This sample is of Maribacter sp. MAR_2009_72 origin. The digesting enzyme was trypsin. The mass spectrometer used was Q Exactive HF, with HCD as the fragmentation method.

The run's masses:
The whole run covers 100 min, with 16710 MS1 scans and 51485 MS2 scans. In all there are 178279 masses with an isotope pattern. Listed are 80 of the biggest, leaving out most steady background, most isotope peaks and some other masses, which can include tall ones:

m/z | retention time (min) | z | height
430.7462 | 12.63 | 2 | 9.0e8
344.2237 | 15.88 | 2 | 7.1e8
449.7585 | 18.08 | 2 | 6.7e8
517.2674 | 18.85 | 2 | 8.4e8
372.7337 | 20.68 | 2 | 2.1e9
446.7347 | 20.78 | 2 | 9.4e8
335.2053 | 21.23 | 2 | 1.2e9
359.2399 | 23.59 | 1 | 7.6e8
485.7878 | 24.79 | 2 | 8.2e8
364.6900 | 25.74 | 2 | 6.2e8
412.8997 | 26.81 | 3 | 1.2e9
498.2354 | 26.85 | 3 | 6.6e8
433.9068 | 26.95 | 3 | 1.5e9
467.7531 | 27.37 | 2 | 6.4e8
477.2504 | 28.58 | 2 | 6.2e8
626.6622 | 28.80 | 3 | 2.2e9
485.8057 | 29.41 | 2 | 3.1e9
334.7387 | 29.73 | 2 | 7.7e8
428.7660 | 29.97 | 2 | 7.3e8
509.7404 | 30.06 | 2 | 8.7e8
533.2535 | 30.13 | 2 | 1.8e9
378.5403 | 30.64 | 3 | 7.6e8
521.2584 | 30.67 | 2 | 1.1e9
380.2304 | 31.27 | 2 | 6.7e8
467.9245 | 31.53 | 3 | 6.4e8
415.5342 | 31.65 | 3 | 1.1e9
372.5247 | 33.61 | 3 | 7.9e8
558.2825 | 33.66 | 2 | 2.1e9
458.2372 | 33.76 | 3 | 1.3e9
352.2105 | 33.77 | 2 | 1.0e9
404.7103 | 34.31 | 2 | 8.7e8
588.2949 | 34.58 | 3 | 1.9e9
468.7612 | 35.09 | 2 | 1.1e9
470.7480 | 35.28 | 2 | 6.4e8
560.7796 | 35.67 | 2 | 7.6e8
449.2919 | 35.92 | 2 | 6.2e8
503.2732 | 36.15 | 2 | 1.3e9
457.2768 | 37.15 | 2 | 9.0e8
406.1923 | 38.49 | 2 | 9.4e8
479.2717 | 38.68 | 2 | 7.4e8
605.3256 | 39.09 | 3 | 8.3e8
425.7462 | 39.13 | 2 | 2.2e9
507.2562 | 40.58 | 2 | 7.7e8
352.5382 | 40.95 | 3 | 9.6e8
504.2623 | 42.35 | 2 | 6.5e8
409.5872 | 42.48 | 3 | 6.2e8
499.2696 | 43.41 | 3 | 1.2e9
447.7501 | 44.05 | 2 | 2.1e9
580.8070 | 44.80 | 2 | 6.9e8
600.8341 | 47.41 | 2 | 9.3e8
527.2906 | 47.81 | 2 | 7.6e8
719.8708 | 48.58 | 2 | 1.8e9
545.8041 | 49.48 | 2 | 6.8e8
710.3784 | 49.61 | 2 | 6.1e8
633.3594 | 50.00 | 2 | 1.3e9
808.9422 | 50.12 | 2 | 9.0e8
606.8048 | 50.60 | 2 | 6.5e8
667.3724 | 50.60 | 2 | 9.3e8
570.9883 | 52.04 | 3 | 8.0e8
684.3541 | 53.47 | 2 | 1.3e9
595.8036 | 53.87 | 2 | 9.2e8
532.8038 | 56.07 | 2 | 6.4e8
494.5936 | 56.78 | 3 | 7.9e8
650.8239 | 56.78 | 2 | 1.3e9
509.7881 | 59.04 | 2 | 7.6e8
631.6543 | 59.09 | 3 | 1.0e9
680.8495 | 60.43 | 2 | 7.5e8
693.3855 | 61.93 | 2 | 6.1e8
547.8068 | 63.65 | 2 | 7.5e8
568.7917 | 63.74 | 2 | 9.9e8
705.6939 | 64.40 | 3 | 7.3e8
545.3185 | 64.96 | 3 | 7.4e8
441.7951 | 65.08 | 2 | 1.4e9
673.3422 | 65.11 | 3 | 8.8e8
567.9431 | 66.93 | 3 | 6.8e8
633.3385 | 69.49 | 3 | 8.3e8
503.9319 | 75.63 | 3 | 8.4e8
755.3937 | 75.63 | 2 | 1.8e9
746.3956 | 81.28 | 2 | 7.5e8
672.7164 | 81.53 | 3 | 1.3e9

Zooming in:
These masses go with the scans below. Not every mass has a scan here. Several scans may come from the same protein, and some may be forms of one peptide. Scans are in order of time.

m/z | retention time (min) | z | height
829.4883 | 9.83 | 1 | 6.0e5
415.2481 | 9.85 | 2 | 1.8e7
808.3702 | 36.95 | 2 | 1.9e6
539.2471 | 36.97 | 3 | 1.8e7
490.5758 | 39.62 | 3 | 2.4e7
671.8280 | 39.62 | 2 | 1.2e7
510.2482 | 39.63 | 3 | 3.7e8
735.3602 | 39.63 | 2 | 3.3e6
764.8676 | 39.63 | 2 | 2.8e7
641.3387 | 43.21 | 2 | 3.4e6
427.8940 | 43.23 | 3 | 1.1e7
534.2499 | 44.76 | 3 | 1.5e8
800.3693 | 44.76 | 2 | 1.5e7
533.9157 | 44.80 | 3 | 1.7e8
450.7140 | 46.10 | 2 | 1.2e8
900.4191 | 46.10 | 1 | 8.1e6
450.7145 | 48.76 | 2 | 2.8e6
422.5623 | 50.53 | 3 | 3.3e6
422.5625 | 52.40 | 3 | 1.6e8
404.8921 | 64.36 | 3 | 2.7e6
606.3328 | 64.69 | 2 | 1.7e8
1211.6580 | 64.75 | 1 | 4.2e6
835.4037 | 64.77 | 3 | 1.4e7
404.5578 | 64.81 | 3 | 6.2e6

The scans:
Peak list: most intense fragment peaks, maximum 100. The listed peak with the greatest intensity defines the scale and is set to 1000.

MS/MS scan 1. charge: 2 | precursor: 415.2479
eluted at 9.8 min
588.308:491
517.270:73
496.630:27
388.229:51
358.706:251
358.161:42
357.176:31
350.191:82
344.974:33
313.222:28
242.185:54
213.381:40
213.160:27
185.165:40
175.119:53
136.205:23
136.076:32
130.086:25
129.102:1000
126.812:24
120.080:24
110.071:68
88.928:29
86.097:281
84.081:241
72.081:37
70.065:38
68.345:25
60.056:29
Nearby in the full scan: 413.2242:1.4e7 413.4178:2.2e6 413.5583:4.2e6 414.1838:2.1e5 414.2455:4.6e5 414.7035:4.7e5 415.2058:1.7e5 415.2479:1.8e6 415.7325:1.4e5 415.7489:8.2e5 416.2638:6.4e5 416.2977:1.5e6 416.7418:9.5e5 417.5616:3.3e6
Proposed peptides: {"LKAENVR": 0.85}
Source protein: M1 family metallopeptidase (V1I91_15930, A0ABU7IX59, Maribacter cobaltidurans)
What each peak is: y5 at 588.308, Imm-L/I at 86.097, y6²⁺ at 358.706, Imm-K-NH3 at 84.081, y6-NH3²⁺ at 350.191, y4 at 517.270, b2 at 242.185, y1 at 175.119, y3 at 388.229, Imm-V at 72.081, b3 at 313.222

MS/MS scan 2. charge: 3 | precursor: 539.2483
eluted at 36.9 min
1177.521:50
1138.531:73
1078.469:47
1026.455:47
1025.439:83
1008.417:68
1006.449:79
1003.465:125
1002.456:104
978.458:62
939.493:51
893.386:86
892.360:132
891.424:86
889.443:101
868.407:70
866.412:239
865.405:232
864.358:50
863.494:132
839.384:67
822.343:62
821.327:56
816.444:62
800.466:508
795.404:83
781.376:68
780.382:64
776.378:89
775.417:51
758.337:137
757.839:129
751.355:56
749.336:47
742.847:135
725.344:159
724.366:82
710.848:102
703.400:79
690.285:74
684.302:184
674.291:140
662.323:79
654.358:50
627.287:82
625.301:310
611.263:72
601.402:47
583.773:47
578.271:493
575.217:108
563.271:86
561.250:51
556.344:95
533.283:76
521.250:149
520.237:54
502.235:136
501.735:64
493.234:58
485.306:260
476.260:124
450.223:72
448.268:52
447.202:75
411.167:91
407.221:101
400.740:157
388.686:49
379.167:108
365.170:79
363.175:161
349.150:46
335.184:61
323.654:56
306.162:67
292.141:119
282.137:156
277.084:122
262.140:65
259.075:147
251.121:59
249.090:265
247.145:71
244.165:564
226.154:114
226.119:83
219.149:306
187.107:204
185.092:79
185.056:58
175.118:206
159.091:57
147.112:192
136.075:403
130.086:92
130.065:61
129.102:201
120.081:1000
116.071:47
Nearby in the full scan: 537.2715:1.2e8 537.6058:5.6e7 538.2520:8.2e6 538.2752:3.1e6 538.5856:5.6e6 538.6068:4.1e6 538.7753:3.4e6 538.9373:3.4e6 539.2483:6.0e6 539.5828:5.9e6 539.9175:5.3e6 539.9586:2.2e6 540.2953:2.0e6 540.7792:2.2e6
Proposed peptides: {"MGDRDVM(ox)AVSMYPK": 0.99}
Source protein: M1 family metallopeptidase (V1I91_15930, A0ABU7IX59, Maribacter cobaltidurans)
What each peak is: y2 at 244.165, Imm-Y at 136.075, y5 at 625.301, y1-H2O at 129.102, y1 at 147.112, b6 at 674.291, y13²⁺ at 742.847, b8 at 892.360, y2-H2O at 226.154, b5 at 575.217, y13-CH4SO²⁺ at 710.848, y1-NH3 at 130.086, b7²⁺ at 411.167, y7 at 795.404, y6 at 724.366, y10-H2O at 1138.531, b7 at 821.327, b10 at 1078.469
Probably co-isolated: IPGHALGENFGNTMR (3+, m/z 538.60): y1 at 175.118, y2 at 306.162, b5 at 476.260, y4 at 521.250, y5 at 578.271, y7 at 839.384, y9 at 1025.439

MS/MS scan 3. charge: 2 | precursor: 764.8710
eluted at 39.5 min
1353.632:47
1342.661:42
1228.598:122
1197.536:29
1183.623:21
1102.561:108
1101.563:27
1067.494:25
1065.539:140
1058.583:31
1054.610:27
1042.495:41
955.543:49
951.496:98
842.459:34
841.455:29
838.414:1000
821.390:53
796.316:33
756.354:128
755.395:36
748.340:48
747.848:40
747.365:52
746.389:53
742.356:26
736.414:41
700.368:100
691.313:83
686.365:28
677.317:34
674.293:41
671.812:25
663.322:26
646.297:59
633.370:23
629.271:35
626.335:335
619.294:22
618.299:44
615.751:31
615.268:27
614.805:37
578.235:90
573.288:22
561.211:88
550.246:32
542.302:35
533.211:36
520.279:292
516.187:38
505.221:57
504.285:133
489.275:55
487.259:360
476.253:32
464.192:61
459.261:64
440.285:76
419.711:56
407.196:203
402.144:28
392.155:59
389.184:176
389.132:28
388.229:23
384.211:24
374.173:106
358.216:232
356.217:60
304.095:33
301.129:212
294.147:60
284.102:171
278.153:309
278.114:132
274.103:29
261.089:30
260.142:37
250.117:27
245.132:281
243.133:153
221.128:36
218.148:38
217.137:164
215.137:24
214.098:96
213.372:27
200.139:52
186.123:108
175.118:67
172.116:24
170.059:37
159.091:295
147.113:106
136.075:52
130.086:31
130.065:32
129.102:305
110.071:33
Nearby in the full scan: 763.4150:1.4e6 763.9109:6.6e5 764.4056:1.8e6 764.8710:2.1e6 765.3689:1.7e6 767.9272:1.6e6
Proposed peptides: {"WNYNIPDHTVNR": 0.99}
Source protein: M1 family metallopeptidase (V1I91_15930, A0ABU7IX59, Maribacter cobaltidurans)
What each peak is: y7 at 838.414, y5 at 626.335, Imm-W at 159.091, b2 at 301.129, b2-NH3 at 284.102, y9 at 1065.539, precursor-NH3²⁺ at 756.354, y10 at 1228.598, y8 at 951.496, b4 at 578.235, b4-NH3 at 561.211, b5 at 691.313, y1 at 175.118, b3 at 464.192, int. NYN at 392.155, y7²⁺ at 419.711, y4 at 489.275, y7-NH3 at 821.390, Imm-Y at 136.075, b5-NH3 at 674.293, y10²⁺ at 614.805, Imm-H at 110.071, y8²⁺ at 476.253, a5 at 663.322, y3 at 388.229

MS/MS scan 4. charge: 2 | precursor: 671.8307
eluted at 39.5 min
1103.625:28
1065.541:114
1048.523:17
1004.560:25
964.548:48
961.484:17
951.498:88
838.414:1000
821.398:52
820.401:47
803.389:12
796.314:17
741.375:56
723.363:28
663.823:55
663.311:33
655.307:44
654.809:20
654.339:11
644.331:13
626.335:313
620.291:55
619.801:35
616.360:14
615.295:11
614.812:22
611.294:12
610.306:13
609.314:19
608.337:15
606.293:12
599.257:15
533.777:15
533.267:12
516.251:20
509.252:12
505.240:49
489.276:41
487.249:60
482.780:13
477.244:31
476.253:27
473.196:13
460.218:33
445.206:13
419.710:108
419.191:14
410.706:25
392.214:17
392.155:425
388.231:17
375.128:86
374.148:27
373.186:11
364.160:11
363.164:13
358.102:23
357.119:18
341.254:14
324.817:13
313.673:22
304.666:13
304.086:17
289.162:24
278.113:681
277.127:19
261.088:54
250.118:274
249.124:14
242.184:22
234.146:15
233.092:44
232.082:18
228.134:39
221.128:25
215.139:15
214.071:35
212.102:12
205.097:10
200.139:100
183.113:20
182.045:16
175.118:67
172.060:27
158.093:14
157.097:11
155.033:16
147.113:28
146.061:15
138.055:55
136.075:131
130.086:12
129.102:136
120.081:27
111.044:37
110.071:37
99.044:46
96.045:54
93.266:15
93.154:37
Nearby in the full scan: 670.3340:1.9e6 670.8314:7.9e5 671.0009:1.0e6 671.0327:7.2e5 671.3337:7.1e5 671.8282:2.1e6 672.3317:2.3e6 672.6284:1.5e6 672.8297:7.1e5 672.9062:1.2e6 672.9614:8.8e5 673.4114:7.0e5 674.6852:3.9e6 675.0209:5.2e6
Compared with scan 3, this peptide measures about 186.08 Da lighter. The two peak together, so the shorter may have broken off the longer in the ion source. Shared peaks include that scan's y4, y5, y7, y7²⁺, y8, y8²⁺, y9 and y10²⁺. Moved by the same mass: scan 3's b3 to 278.113 (b2 here), b4 to 392.155 (b3 here), b5 to 505.240 (b4 here).
Proposed peptides: {"NYNIPDHTVNR": 0.99}
Source protein: M1 family metallopeptidase (V1I91_15930, A0ABU7IX59, Maribacter cobaltidurans)
What each peak is: y7 at 838.414, b2 at 278.113, b3 at 392.155, y5 at 626.335, a2 at 250.118, Imm-Y at 136.075, y9 at 1065.541, y7²⁺ at 419.710, int. NI-CO at 200.139, y8 at 951.498, b3-NH3 at 375.128, y1 at 175.118, b2-NH3 at 261.088, b4 at 505.240, y7-H2O at 820.401, y4 at 489.276, int. NI at 228.134, Imm-H at 110.071, precursor-NH3²⁺ at 663.311, a4 at 477.244, y8²⁺ at 476.253, b3-H2O at 374.148, y7-H2O²⁺ at 410.706, y2 at 289.162, y10²⁺ at 614.812, y5²⁺ at 313.673, y5-NH3 at 609.314, y3 at 388.231, y9-NH3 at 1048.523, y1-NH3 at 158.093, y5-H2O²⁺ at 304.666, y10-NH3²⁺ at 606.293, a3 at 364.160

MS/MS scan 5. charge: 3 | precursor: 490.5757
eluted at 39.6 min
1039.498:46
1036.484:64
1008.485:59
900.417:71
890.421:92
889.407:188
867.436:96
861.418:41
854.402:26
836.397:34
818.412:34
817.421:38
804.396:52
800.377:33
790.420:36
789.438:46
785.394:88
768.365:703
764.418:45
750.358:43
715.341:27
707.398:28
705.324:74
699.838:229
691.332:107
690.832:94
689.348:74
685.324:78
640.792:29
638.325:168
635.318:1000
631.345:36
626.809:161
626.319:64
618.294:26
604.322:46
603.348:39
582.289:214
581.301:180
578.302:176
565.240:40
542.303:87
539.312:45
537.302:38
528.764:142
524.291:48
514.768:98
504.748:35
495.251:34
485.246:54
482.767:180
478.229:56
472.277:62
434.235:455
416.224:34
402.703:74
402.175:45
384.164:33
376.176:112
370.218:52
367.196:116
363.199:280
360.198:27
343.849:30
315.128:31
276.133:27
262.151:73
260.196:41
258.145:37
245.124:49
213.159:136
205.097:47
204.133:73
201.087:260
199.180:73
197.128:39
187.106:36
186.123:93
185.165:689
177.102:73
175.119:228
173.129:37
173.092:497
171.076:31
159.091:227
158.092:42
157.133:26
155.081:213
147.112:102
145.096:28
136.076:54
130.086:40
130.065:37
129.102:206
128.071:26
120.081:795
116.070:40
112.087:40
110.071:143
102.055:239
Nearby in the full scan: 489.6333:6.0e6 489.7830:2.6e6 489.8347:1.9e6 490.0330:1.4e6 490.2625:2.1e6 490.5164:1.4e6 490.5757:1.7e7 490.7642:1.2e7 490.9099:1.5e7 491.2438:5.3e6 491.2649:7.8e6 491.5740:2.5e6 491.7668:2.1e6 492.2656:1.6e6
Proposed peptides: {"AENVRDFGFATSR": 0.99}
Source protein: M1 family metallopeptidase (V1I91_15930, A0ABU7IX59, Maribacter cobaltidurans)
What each peak is: y11²⁺ at 635.318, Imm-F at 120.081, y7-NH3 at 768.365, a2 at 173.092, y4 at 434.235, y3 at 363.199, b2 at 201.087, Imm-E at 102.055, y12²⁺ at 699.838, y1 at 175.119, b8 at 889.407, y5 at 581.301, y10²⁺ at 578.302, y6 at 638.325, y11-NH3²⁺ at 626.809, y9²⁺ at 528.764, y12-NH3²⁺ at 691.332, y12-H2O²⁺ at 690.832, y7 at 785.394, b6 at 685.324, y2 at 262.151, int. FG-CO at 177.102, y8 at 900.417, b9 at 1036.484, y11-H2O²⁺ at 626.319, a9 at 1008.485, int. NVRD at 485.246, int. NVR at 370.218, y2-NH3 at 245.124, int. FG at 205.097, y9-NH3 at 1039.498, y1-NH3 at 158.092, a8 at 861.418, Imm-R-NH3 at 112.087, y4-H2O at 416.224, b3 at 315.128, int. GFA at 276.133

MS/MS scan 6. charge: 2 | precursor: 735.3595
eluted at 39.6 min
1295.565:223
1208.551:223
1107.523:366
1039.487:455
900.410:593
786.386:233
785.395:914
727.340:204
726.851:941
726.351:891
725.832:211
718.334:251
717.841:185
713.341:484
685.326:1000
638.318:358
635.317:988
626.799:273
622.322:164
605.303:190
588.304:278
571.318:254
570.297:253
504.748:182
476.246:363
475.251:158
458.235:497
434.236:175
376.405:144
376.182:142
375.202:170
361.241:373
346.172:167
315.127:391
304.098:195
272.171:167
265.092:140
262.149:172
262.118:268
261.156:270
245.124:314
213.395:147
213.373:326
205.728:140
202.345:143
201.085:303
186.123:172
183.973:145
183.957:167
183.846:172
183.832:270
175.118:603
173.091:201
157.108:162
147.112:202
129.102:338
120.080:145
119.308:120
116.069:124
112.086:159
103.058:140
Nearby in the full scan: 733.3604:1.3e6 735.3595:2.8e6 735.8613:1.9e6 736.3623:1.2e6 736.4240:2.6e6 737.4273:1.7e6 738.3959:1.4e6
Same neutral mass as scan 5, at another charge and at about the same time. Recurring here: scan 5's b6, y1, y2, y4, y6, y7, y8 and y11²⁺.
Proposed peptides: {"AENVRDFGFATSR": 0.99}
Source protein: M1 family metallopeptidase (V1I91_15930, A0ABU7IX59, Maribacter cobaltidurans)
What each peak is: b6 at 685.326, y11²⁺ at 635.317, precursor-NH3²⁺ at 726.851, y7 at 785.395, precursor-H2O²⁺ at 726.351, y1 at 175.118, y8 at 900.410, y9-NH3 at 1039.487, b3 at 315.127, b10 at 1107.523, y6 at 638.318, y2-NH3 at 245.124, b2 at 201.085, y11-NH3²⁺ at 626.799, b5 at 570.297, b11 at 1208.551, a2 at 173.091, y4 at 434.236, y2 at 262.149, y3-NH3 at 346.172, y1-H2O at 157.108, Imm-R-NH3 at 112.086, Imm-F at 120.080

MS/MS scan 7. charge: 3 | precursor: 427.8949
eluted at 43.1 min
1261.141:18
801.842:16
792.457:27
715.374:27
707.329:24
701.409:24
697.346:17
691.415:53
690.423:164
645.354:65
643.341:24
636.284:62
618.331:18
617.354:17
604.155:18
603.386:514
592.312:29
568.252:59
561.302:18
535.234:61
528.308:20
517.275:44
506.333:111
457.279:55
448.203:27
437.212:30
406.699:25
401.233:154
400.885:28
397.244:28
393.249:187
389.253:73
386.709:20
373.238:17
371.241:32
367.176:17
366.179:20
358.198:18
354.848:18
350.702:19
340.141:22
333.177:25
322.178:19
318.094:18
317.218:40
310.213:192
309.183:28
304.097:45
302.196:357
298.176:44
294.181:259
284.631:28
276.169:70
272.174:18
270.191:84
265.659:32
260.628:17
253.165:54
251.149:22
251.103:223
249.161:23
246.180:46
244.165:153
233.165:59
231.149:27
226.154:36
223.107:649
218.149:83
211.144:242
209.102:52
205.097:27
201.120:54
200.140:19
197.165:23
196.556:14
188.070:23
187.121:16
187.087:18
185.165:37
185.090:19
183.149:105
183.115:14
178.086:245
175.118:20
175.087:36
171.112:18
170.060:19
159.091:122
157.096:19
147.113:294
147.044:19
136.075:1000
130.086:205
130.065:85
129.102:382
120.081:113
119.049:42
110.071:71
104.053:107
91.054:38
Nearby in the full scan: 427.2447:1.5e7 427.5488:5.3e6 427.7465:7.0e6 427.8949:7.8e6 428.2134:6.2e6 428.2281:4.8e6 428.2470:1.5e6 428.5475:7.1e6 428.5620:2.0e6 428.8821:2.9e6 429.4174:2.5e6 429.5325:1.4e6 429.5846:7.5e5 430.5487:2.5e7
Proposed peptides: {"KFIWDM(ox)QAVK": 0.90}
Source protein: M1 family metallopeptidase (V1I91_15930, A0ABU7IX59, Maribacter cobaltidurans)
What each peak is: y1-H2O at 129.102, y1 at 147.113, y1-NH3 at 130.086, Imm-W at 159.091, Imm-F at 120.081, Imm-M at 104.053, b3 at 389.253, b2 at 276.169, y2 at 246.180, y3 at 317.218, b3-H2O at 371.241, y5 at 592.312, y6-CH4SO at 643.341, y6 at 707.329
Probably co-isolated: MAHLDPTSWPK (3+, m/z 428.21): y2 at 244.165, b3 at 340.141, y4 at 517.275, b5 at 568.252, y6 at 715.374

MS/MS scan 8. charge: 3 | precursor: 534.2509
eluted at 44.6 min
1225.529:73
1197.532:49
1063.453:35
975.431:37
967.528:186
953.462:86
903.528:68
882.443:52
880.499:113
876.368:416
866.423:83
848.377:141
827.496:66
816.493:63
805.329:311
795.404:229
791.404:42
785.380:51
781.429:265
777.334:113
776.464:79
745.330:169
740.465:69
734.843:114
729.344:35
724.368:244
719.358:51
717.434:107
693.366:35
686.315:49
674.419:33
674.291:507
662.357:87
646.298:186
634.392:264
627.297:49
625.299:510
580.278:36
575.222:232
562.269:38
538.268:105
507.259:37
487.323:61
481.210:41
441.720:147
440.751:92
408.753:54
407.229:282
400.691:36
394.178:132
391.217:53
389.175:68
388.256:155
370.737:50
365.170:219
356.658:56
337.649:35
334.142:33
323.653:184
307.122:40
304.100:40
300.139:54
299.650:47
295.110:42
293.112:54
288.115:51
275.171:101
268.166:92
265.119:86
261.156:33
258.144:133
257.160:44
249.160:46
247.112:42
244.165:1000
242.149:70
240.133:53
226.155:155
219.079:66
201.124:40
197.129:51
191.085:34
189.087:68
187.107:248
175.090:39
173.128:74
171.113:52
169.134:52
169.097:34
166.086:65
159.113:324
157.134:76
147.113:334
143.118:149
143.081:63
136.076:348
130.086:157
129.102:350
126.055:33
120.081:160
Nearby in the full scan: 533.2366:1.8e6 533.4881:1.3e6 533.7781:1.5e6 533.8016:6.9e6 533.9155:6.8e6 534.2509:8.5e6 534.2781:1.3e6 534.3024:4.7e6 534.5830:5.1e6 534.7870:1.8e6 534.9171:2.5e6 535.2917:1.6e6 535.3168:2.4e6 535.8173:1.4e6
Proposed peptides: {"MGDRDVMAVSMYPK as its M+1 isotope": 0.99}
Source protein: M1 family metallopeptidase (V1I91_15930, A0ABU7IX59, Maribacter cobaltidurans)
What each peak is: y2 at 244.165, y5 at 625.299, b6 at 674.291, b8 at 876.368, y1-H2O at 129.102, Imm-Y at 136.076, y1 at 147.113, int. VS-CO at 159.113, b7 at 805.329, y3 at 407.229, int. VS at 187.107, y6 at 724.368, b5 at 575.222, y7 at 795.404, a6 at 646.298, y1-NH3 at 130.086, y2-H2O at 226.155, int. AV-CO at 143.118, a8 at 848.377, int. AVS at 258.144, y13²⁺ at 734.843, a7 at 777.334, y4 at 538.268, int. SM at 219.079, int. AVS-H2O at 240.133, int. AV at 171.113, b5²⁺ at 288.115, int. MY at 295.110, int. VSMY at 481.210, b9 at 975.431, b6²⁺ at 337.649, int. VS-H2O at 169.097, int. SM-CO at 191.085

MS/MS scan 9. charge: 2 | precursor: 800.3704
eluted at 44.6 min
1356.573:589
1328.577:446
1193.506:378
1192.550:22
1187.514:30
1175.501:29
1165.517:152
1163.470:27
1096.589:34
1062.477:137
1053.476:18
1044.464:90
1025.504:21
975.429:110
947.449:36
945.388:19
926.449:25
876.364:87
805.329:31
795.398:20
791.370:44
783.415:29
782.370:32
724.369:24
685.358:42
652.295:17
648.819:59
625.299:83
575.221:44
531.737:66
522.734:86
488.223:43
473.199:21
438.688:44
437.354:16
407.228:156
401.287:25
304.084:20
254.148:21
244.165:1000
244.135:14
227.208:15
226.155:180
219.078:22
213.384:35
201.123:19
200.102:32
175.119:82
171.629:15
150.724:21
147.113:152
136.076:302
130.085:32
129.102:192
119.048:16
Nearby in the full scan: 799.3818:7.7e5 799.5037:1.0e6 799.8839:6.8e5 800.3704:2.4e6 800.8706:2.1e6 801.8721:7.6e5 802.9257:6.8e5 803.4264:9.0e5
Against scan 2, the neutral mass is about 16.00 Da lighter. Shared peaks include scan 2's b5, y1, y2, y5, y6 and y7. Shifted by that mass: that scan's b7 to 805.329, b8 to 876.364, b10 to 1062.477.
Proposed peptides: {"MGDRDVMAVSMYPK": 0.99}
Source protein: M1 family metallopeptidase (V1I91_15930, A0ABU7IX59, Maribacter cobaltidurans)
What each peak is: y2 at 244.165, b12 at 1356.573, a12 at 1328.577, b11 at 1193.506, Imm-Y at 136.076, y1-H2O at 129.102, y2-H2O at 226.155, y3 at 407.228, a11 at 1165.517, y1 at 147.113, b10 at 1062.477, b9 at 975.429, b10-H2O at 1044.464, b8 at 876.364, b10-H2O²⁺ at 522.734, y5 at 625.299, b10²⁺ at 531.737, y11²⁺ at 648.819, b5 at 575.221, b8²⁺ at 438.688, precursor-H2O²⁺ at 791.370, b9²⁺ at 488.223, y1-NH3 at 130.085, b7 at 805.329, b11-H2O at 1175.501, y8 at 926.449, y6 at 724.369, int. SM at 219.078, y9 at 1025.504, y7 at 795.398

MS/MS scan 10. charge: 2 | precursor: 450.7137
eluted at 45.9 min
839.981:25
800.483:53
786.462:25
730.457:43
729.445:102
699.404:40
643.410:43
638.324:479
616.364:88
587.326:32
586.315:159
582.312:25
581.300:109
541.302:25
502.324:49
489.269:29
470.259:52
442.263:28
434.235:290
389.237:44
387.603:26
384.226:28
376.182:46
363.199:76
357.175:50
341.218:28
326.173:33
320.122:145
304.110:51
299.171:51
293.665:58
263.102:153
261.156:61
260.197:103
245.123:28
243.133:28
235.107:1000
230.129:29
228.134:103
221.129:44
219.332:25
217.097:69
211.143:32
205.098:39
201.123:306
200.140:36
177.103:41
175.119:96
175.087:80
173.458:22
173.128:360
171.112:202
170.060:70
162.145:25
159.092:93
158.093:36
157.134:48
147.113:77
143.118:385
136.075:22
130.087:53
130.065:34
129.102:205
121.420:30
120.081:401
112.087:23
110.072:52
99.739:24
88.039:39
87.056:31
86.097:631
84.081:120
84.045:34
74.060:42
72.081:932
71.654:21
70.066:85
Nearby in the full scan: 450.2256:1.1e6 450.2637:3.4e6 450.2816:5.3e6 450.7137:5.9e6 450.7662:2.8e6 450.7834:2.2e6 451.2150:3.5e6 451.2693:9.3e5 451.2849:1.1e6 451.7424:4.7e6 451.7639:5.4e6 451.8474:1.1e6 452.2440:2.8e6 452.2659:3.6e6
Relative to scan 6, the neutral mass is about 569.29 Da lighter. Shared peaks include scan 6's y1, y4 and y6.
Proposed peptides: {"DFGFATSR": 0.99}
Source protein: M1 family metallopeptidase (V1I91_15930, A0ABU7IX59, Maribacter cobaltidurans)
What each peak is: a2 at 235.107, y6 at 638.324, Imm-F at 120.081, y4 at 434.235, b2 at 263.102, b3 at 320.122, y5 at 581.300, y1 at 175.119, y3 at 363.199, Imm-T at 74.060, a1 at 88.039, y1-NH3 at 158.093, y2-NH3 at 245.123, Imm-R-NH3 at 112.087
Probably co-isolated: VALNIELK (2+, m/z 450.28): y1 at 147.113, b2 at 171.112, y2 at 260.197, y3 at 389.237, y4 at 502.324, y5 at 616.364, y6 at 729.445, y7 at 800.483

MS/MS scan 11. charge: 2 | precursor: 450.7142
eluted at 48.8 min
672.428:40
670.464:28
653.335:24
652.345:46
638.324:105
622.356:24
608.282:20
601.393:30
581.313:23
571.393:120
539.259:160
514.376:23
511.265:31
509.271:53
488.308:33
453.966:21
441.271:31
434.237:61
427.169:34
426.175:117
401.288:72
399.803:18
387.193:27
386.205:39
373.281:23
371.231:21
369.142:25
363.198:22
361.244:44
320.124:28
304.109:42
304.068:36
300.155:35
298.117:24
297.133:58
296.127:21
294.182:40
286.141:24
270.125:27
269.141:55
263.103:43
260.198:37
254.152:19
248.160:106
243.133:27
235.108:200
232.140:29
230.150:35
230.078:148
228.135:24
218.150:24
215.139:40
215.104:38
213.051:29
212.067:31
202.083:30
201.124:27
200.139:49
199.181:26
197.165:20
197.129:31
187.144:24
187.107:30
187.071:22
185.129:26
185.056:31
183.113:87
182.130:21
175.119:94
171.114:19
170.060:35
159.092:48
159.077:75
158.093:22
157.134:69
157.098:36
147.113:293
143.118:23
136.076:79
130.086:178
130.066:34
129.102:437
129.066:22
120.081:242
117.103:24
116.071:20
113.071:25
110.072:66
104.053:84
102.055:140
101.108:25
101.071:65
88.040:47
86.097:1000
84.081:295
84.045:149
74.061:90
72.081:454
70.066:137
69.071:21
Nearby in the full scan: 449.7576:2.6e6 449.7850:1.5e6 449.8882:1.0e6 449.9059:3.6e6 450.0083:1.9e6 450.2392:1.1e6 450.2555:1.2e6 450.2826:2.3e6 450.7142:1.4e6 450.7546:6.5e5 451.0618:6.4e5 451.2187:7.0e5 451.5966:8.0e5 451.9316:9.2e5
The same precursor as scan 10, but 3 min later. The peaks in common include scan 10's b2, b3, y1, y3, y4 and y6.
Proposed peptides: {"DFGFATSR": 0.90}
Source protein: M1 family metallopeptidase (V1I91_15930, A0ABU7IX59, Maribacter cobaltidurans)
What each peak is: Imm-F at 120.081, a2 at 235.108, y6 at 638.324, y1 at 175.119, Imm-T at 74.061, y4 at 434.237, a1 at 88.040, b2 at 263.103, b3 at 320.124, y3 at 363.198, y1-NH3 at 158.093

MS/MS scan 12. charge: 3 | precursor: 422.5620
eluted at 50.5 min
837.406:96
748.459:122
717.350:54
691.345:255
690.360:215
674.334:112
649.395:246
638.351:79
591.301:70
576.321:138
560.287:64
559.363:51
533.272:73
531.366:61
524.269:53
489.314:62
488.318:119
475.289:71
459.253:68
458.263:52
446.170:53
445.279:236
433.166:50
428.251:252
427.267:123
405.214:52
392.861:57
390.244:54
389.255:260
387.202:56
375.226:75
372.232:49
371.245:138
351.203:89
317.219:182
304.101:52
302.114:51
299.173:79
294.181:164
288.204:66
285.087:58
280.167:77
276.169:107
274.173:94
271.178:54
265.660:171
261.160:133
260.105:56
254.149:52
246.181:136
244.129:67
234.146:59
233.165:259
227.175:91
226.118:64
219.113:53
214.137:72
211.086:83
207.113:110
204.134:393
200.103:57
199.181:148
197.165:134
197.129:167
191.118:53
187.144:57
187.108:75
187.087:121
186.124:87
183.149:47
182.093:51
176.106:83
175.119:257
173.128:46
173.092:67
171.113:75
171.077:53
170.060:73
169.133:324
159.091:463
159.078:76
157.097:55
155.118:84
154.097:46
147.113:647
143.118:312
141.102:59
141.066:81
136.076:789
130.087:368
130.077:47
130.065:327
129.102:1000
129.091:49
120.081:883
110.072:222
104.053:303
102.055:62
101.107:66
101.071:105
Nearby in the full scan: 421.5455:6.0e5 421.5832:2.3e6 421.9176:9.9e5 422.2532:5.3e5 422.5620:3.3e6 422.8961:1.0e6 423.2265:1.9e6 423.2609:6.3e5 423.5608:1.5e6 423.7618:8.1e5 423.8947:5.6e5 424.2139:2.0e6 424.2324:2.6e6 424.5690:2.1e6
Relative to scan 7, this peptide measures about 16.00 Da lighter. Recurring here: that scan's b2, b3, y1, y2 and y3. Moved by the same mass: scan 7's y5 to 576.321, y6 to 691.345.
Proposed peptides: {"KFIWDMQAVK": 0.99}
Source protein: M1 family metallopeptidase (V1I91_15930, A0ABU7IX59, Maribacter cobaltidurans)
What each peak is: y1-H2O at 129.102, Imm-F at 120.081, y1 at 147.113, Imm-W at 159.091, y1-NH3 at 130.087, Imm-M at 104.053, b3 at 389.255, y6 at 691.345, y4-NH3 at 428.251, y4 at 445.279, b5 at 690.360, y3 at 317.219, b3-H2O at 371.245, y5 at 576.321, y2 at 246.181, y4-H2O at 427.267, b2 at 276.169, Imm-Q at 101.071, b3-H2O²⁺ at 186.124, int. QAV at 299.173, a1 at 101.107, b9²⁺ at 560.287, int. DMQA at 446.170, b3-NH3 at 372.232, b2-NH3²⁺ at 130.077

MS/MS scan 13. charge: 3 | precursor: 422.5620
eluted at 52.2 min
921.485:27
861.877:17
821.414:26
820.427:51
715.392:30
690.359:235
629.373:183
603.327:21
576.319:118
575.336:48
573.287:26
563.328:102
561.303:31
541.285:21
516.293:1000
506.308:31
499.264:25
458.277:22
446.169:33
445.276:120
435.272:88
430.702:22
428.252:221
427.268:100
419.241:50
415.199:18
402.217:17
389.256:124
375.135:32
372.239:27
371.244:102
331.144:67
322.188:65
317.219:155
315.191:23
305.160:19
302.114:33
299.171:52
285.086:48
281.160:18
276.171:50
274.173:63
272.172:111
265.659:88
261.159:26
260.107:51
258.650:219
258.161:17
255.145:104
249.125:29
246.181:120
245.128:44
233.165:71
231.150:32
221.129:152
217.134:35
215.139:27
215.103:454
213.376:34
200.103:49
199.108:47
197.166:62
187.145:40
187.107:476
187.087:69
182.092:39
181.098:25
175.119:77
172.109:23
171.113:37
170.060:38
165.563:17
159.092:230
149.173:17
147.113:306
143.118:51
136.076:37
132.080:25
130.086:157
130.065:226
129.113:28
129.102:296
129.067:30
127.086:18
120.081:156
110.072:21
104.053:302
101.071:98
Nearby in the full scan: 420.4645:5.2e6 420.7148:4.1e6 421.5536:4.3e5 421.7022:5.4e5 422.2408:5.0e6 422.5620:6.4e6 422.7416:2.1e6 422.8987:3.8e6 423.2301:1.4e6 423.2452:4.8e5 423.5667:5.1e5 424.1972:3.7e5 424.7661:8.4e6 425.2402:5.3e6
The same precursor as scan 12, but 2 min later. The peaks in common include scan 12's b2, b3, b5, y1, y2, y3, y4 and y5.
Proposed peptides: {"KFIWDMQAVK": 0.99}
Source protein: M1 family metallopeptidase (V1I91_15930, A0ABU7IX59, Maribacter cobaltidurans)
What each peak is: y1 at 147.113, Imm-M at 104.053, y1-H2O at 129.102, b5 at 690.359, Imm-W at 159.092, y4-NH3 at 428.252, y1-NH3 at 130.086, Imm-F at 120.081, y3 at 317.219, b3 at 389.256, y4 at 445.276, y2 at 246.181, y5 at 576.319, b3-H2O at 371.244, y4-H2O at 427.268, Imm-Q at 101.071, int. MQA at 331.144, int. QAV at 299.171, b2 at 276.171, b4 at 575.336, int. DMQA at 446.169, int. DMQ at 375.135, b6 at 821.414, y7-NH3²⁺ at 430.702, int. IWD at 415.199, b2-H2O at 258.161

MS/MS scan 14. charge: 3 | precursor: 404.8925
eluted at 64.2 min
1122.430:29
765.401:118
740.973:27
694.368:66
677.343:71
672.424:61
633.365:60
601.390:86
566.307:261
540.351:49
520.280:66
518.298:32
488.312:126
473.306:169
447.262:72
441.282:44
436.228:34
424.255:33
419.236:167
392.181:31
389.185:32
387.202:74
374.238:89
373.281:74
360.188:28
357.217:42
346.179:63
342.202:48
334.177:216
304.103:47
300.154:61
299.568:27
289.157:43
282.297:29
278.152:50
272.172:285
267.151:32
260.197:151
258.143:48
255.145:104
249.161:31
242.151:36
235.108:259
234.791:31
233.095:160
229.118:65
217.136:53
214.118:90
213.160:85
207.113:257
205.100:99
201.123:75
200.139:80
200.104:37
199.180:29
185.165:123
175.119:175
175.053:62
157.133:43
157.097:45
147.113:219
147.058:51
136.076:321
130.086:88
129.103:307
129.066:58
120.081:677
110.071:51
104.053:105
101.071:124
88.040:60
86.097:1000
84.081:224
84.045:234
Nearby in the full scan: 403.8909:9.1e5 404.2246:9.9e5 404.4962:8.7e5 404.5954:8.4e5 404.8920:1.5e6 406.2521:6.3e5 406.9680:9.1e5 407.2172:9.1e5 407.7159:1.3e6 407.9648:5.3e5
Proposed peptides: {"AYVIAQFFPR as its M+1 isotope": 0.99}
Source protein: M1 family metallopeptidase (V1I91_15930, A0ABU7IX59, Maribacter cobaltidurans)
What each peak is: Imm-L/I at 86.097, Imm-F at 120.081, Imm-Y at 136.076, y2 at 272.172, y4 at 566.307, b2 at 235.108, a2 at 207.113, Imm-Q-NH3 at 84.045, b3 at 334.177, y1 at 175.119, y3 at 419.236, Imm-Q at 101.071, int. VI-CO at 185.165, y6 at 765.401, y2-NH3 at 255.145, int. VI at 213.160, b4 at 447.262, y5-NH3 at 677.343, y5 at 694.368, int. AQ at 200.104, b5 at 518.298

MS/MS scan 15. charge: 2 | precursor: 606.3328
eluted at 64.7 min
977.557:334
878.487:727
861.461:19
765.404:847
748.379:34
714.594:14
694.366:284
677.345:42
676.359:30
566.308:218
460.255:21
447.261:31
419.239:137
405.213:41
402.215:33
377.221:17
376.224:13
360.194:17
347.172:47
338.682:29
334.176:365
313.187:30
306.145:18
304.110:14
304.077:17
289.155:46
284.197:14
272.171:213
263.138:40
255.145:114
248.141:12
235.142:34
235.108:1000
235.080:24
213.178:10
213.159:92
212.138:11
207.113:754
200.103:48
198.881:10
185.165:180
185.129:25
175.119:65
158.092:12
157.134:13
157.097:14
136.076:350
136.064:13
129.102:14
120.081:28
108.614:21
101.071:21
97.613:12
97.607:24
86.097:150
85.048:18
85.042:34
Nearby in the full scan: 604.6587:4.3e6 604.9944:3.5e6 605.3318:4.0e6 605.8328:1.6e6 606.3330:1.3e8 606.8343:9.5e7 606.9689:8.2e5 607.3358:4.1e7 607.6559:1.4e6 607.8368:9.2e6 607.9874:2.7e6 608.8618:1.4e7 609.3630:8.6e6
Proposed peptides: {"AYVIAQFFPR": 0.99}
Source protein: M1 family metallopeptidase (V1I91_15930, A0ABU7IX59, Maribacter cobaltidurans)
What each peak is: b2 at 235.108, y6 at 765.404, a2 at 207.113, y7 at 878.487, b3 at 334.176, Imm-Y at 136.076, y8 at 977.557, y5 at 694.366, y4 at 566.308, y2 at 272.171, int. VI-CO at 185.165, Imm-L/I at 86.097, y3 at 419.239, y2-NH3 at 255.145, int. VI at 213.159, y1 at 175.119, int. AQ at 200.103, int. AQF at 347.172, y5-NH3 at 677.345, int. YV at 263.138, y6-NH3 at 748.379, int. YV-CO at 235.142, y3-NH3 at 402.215, b4 at 447.261, int. IAQ at 313.187, Imm-F at 120.081, int. IA at 185.129, int. IAQF at 460.255, Imm-Q at 101.071, y7-NH3 at 861.461, int. VIA at 284.197, int. IA-CO at 157.134, int. YVI at 376.224, y1-NH3 at 158.092

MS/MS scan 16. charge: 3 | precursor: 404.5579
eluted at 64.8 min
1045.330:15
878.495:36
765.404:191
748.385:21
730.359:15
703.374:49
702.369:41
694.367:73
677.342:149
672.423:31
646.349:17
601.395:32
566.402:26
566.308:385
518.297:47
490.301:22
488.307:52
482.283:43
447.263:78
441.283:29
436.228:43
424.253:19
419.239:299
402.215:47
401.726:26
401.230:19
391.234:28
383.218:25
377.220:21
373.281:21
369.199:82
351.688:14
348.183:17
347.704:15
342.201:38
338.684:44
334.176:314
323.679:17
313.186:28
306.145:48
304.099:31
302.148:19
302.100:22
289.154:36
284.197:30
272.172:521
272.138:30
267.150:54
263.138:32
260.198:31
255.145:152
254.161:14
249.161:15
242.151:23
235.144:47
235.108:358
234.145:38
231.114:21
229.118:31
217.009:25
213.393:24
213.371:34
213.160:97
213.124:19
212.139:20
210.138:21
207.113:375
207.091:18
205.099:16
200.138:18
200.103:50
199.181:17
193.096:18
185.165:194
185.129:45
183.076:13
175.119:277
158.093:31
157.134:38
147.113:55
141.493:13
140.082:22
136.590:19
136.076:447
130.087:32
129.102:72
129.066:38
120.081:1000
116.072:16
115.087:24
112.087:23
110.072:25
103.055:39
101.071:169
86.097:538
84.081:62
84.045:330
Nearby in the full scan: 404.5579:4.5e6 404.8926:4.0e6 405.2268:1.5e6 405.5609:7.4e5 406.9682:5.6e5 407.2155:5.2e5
Same neutral mass as scan 15, at another charge and at about the same time. The peaks in common include scan 15's b4, y1, y2, y3, y4, y5, y6 and y7.
Proposed peptides: {"AYVIAQFFPR": 0.99}
Source protein: M1 family metallopeptidase (V1I91_15930, A0ABU7IX59, Maribacter cobaltidurans)
What each peak is: Imm-F at 120.081, Imm-L/I at 86.097, y2 at 272.172, Imm-Y at 136.076, y4 at 566.308, a2 at 207.113, b2 at 235.108, Imm-Q-NH3 at 84.045, b3 at 334.176, y3 at 419.239, y1 at 175.119, int. VI-CO at 185.165, y6 at 765.404, Imm-Q at 101.071, y2-NH3 at 255.145, y5-NH3 at 677.342, int. VI at 213.160, b4 at 447.263, y5 at 694.367, int. AQ at 200.103, int. YV-CO at 235.144, b5 at 518.297, y3-NH3 at 402.215, int. IA at 185.129, int. IA-CO at 157.134, y7 at 878.495, int. YV at 263.138, y1-NH3 at 158.093, int. VIA at 284.197, int. IAQ at 313.186, Imm-R-NH3 at 112.087, a5 at 490.301, y2²⁺ at 136.590, y3-H2O at 401.230, b6 at 646.349, y2-H2O at 254.161

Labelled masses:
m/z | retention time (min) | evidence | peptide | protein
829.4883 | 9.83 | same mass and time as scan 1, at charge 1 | LKAENVR | M1 family metallopeptidase (A0ABU7IX59)
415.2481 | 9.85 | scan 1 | LKAENVR | M1 family metallopeptidase (A0ABU7IX59)
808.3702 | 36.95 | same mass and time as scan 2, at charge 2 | MGDRDVM(ox)AVSMYPK | M1 family metallopeptidase (A0ABU7IX59)
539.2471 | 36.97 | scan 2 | MGDRDVM(ox)AVSMYPK | M1 family metallopeptidase (A0ABU7IX59)
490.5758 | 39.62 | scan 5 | AENVRDFGFATSR | M1 family metallopeptidase (A0ABU7IX59)
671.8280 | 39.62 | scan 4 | NYNIPDHTVNR | M1 family metallopeptidase (A0ABU7IX59)
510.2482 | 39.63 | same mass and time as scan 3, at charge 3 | WNYNIPDHTVNR | M1 family metallopeptidase (A0ABU7IX59)
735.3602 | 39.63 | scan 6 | AENVRDFGFATSR | M1 family metallopeptidase (A0ABU7IX59)
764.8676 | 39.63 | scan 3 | WNYNIPDHTVNR | M1 family metallopeptidase (A0ABU7IX59)
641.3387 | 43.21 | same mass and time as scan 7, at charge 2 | KFIWDM(ox)QAVK | M1 family metallopeptidase (A0ABU7IX59)
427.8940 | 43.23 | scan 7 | KFIWDM(ox)QAVK | M1 family metallopeptidase (A0ABU7IX59)
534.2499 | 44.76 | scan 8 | MGDRDVMAVSMYPK as its M+1 isotope | M1 family metallopeptidase (A0ABU7IX59)
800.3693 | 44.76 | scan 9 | MGDRDVMAVSMYPK | M1 family metallopeptidase (A0ABU7IX59)
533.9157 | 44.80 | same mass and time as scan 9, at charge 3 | MGDRDVMAVSMYPK | M1 family metallopeptidase (A0ABU7IX59)
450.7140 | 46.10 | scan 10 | DFGFATSR | M1 family metallopeptidase (A0ABU7IX59)
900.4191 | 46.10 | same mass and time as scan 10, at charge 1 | DFGFATSR | M1 family metallopeptidase (A0ABU7IX59)
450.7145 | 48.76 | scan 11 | DFGFATSR | M1 family metallopeptidase (A0ABU7IX59)
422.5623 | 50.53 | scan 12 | KFIWDMQAVK | M1 family metallopeptidase (A0ABU7IX59)
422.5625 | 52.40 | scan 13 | KFIWDMQAVK | M1 family metallopeptidase (A0ABU7IX59)
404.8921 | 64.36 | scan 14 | AYVIAQFFPR as its M+1 isotope | M1 family metallopeptidase (A0ABU7IX59)
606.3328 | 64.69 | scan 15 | AYVIAQFFPR | M1 family metallopeptidase (A0ABU7IX59)
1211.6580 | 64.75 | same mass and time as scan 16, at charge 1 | AYVIAQFFPR | M1 family metallopeptidase (A0ABU7IX59)
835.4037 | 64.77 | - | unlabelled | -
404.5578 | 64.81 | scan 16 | AYVIAQFFPR | M1 family metallopeptidase (A0ABU7IX59)

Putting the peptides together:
- Scans 1, 2, 3, 4, 5, 6, 7, 8, 9, 10, 11, 12, 13, 14, 15 and 16: 8 peptides of M1 family metallopeptidase (V1I91_15930, A0ABU7IX59, Maribacter cobaltidurans). These scans cover residues 189-200, 215-224 and 320-358 of its 769 residues.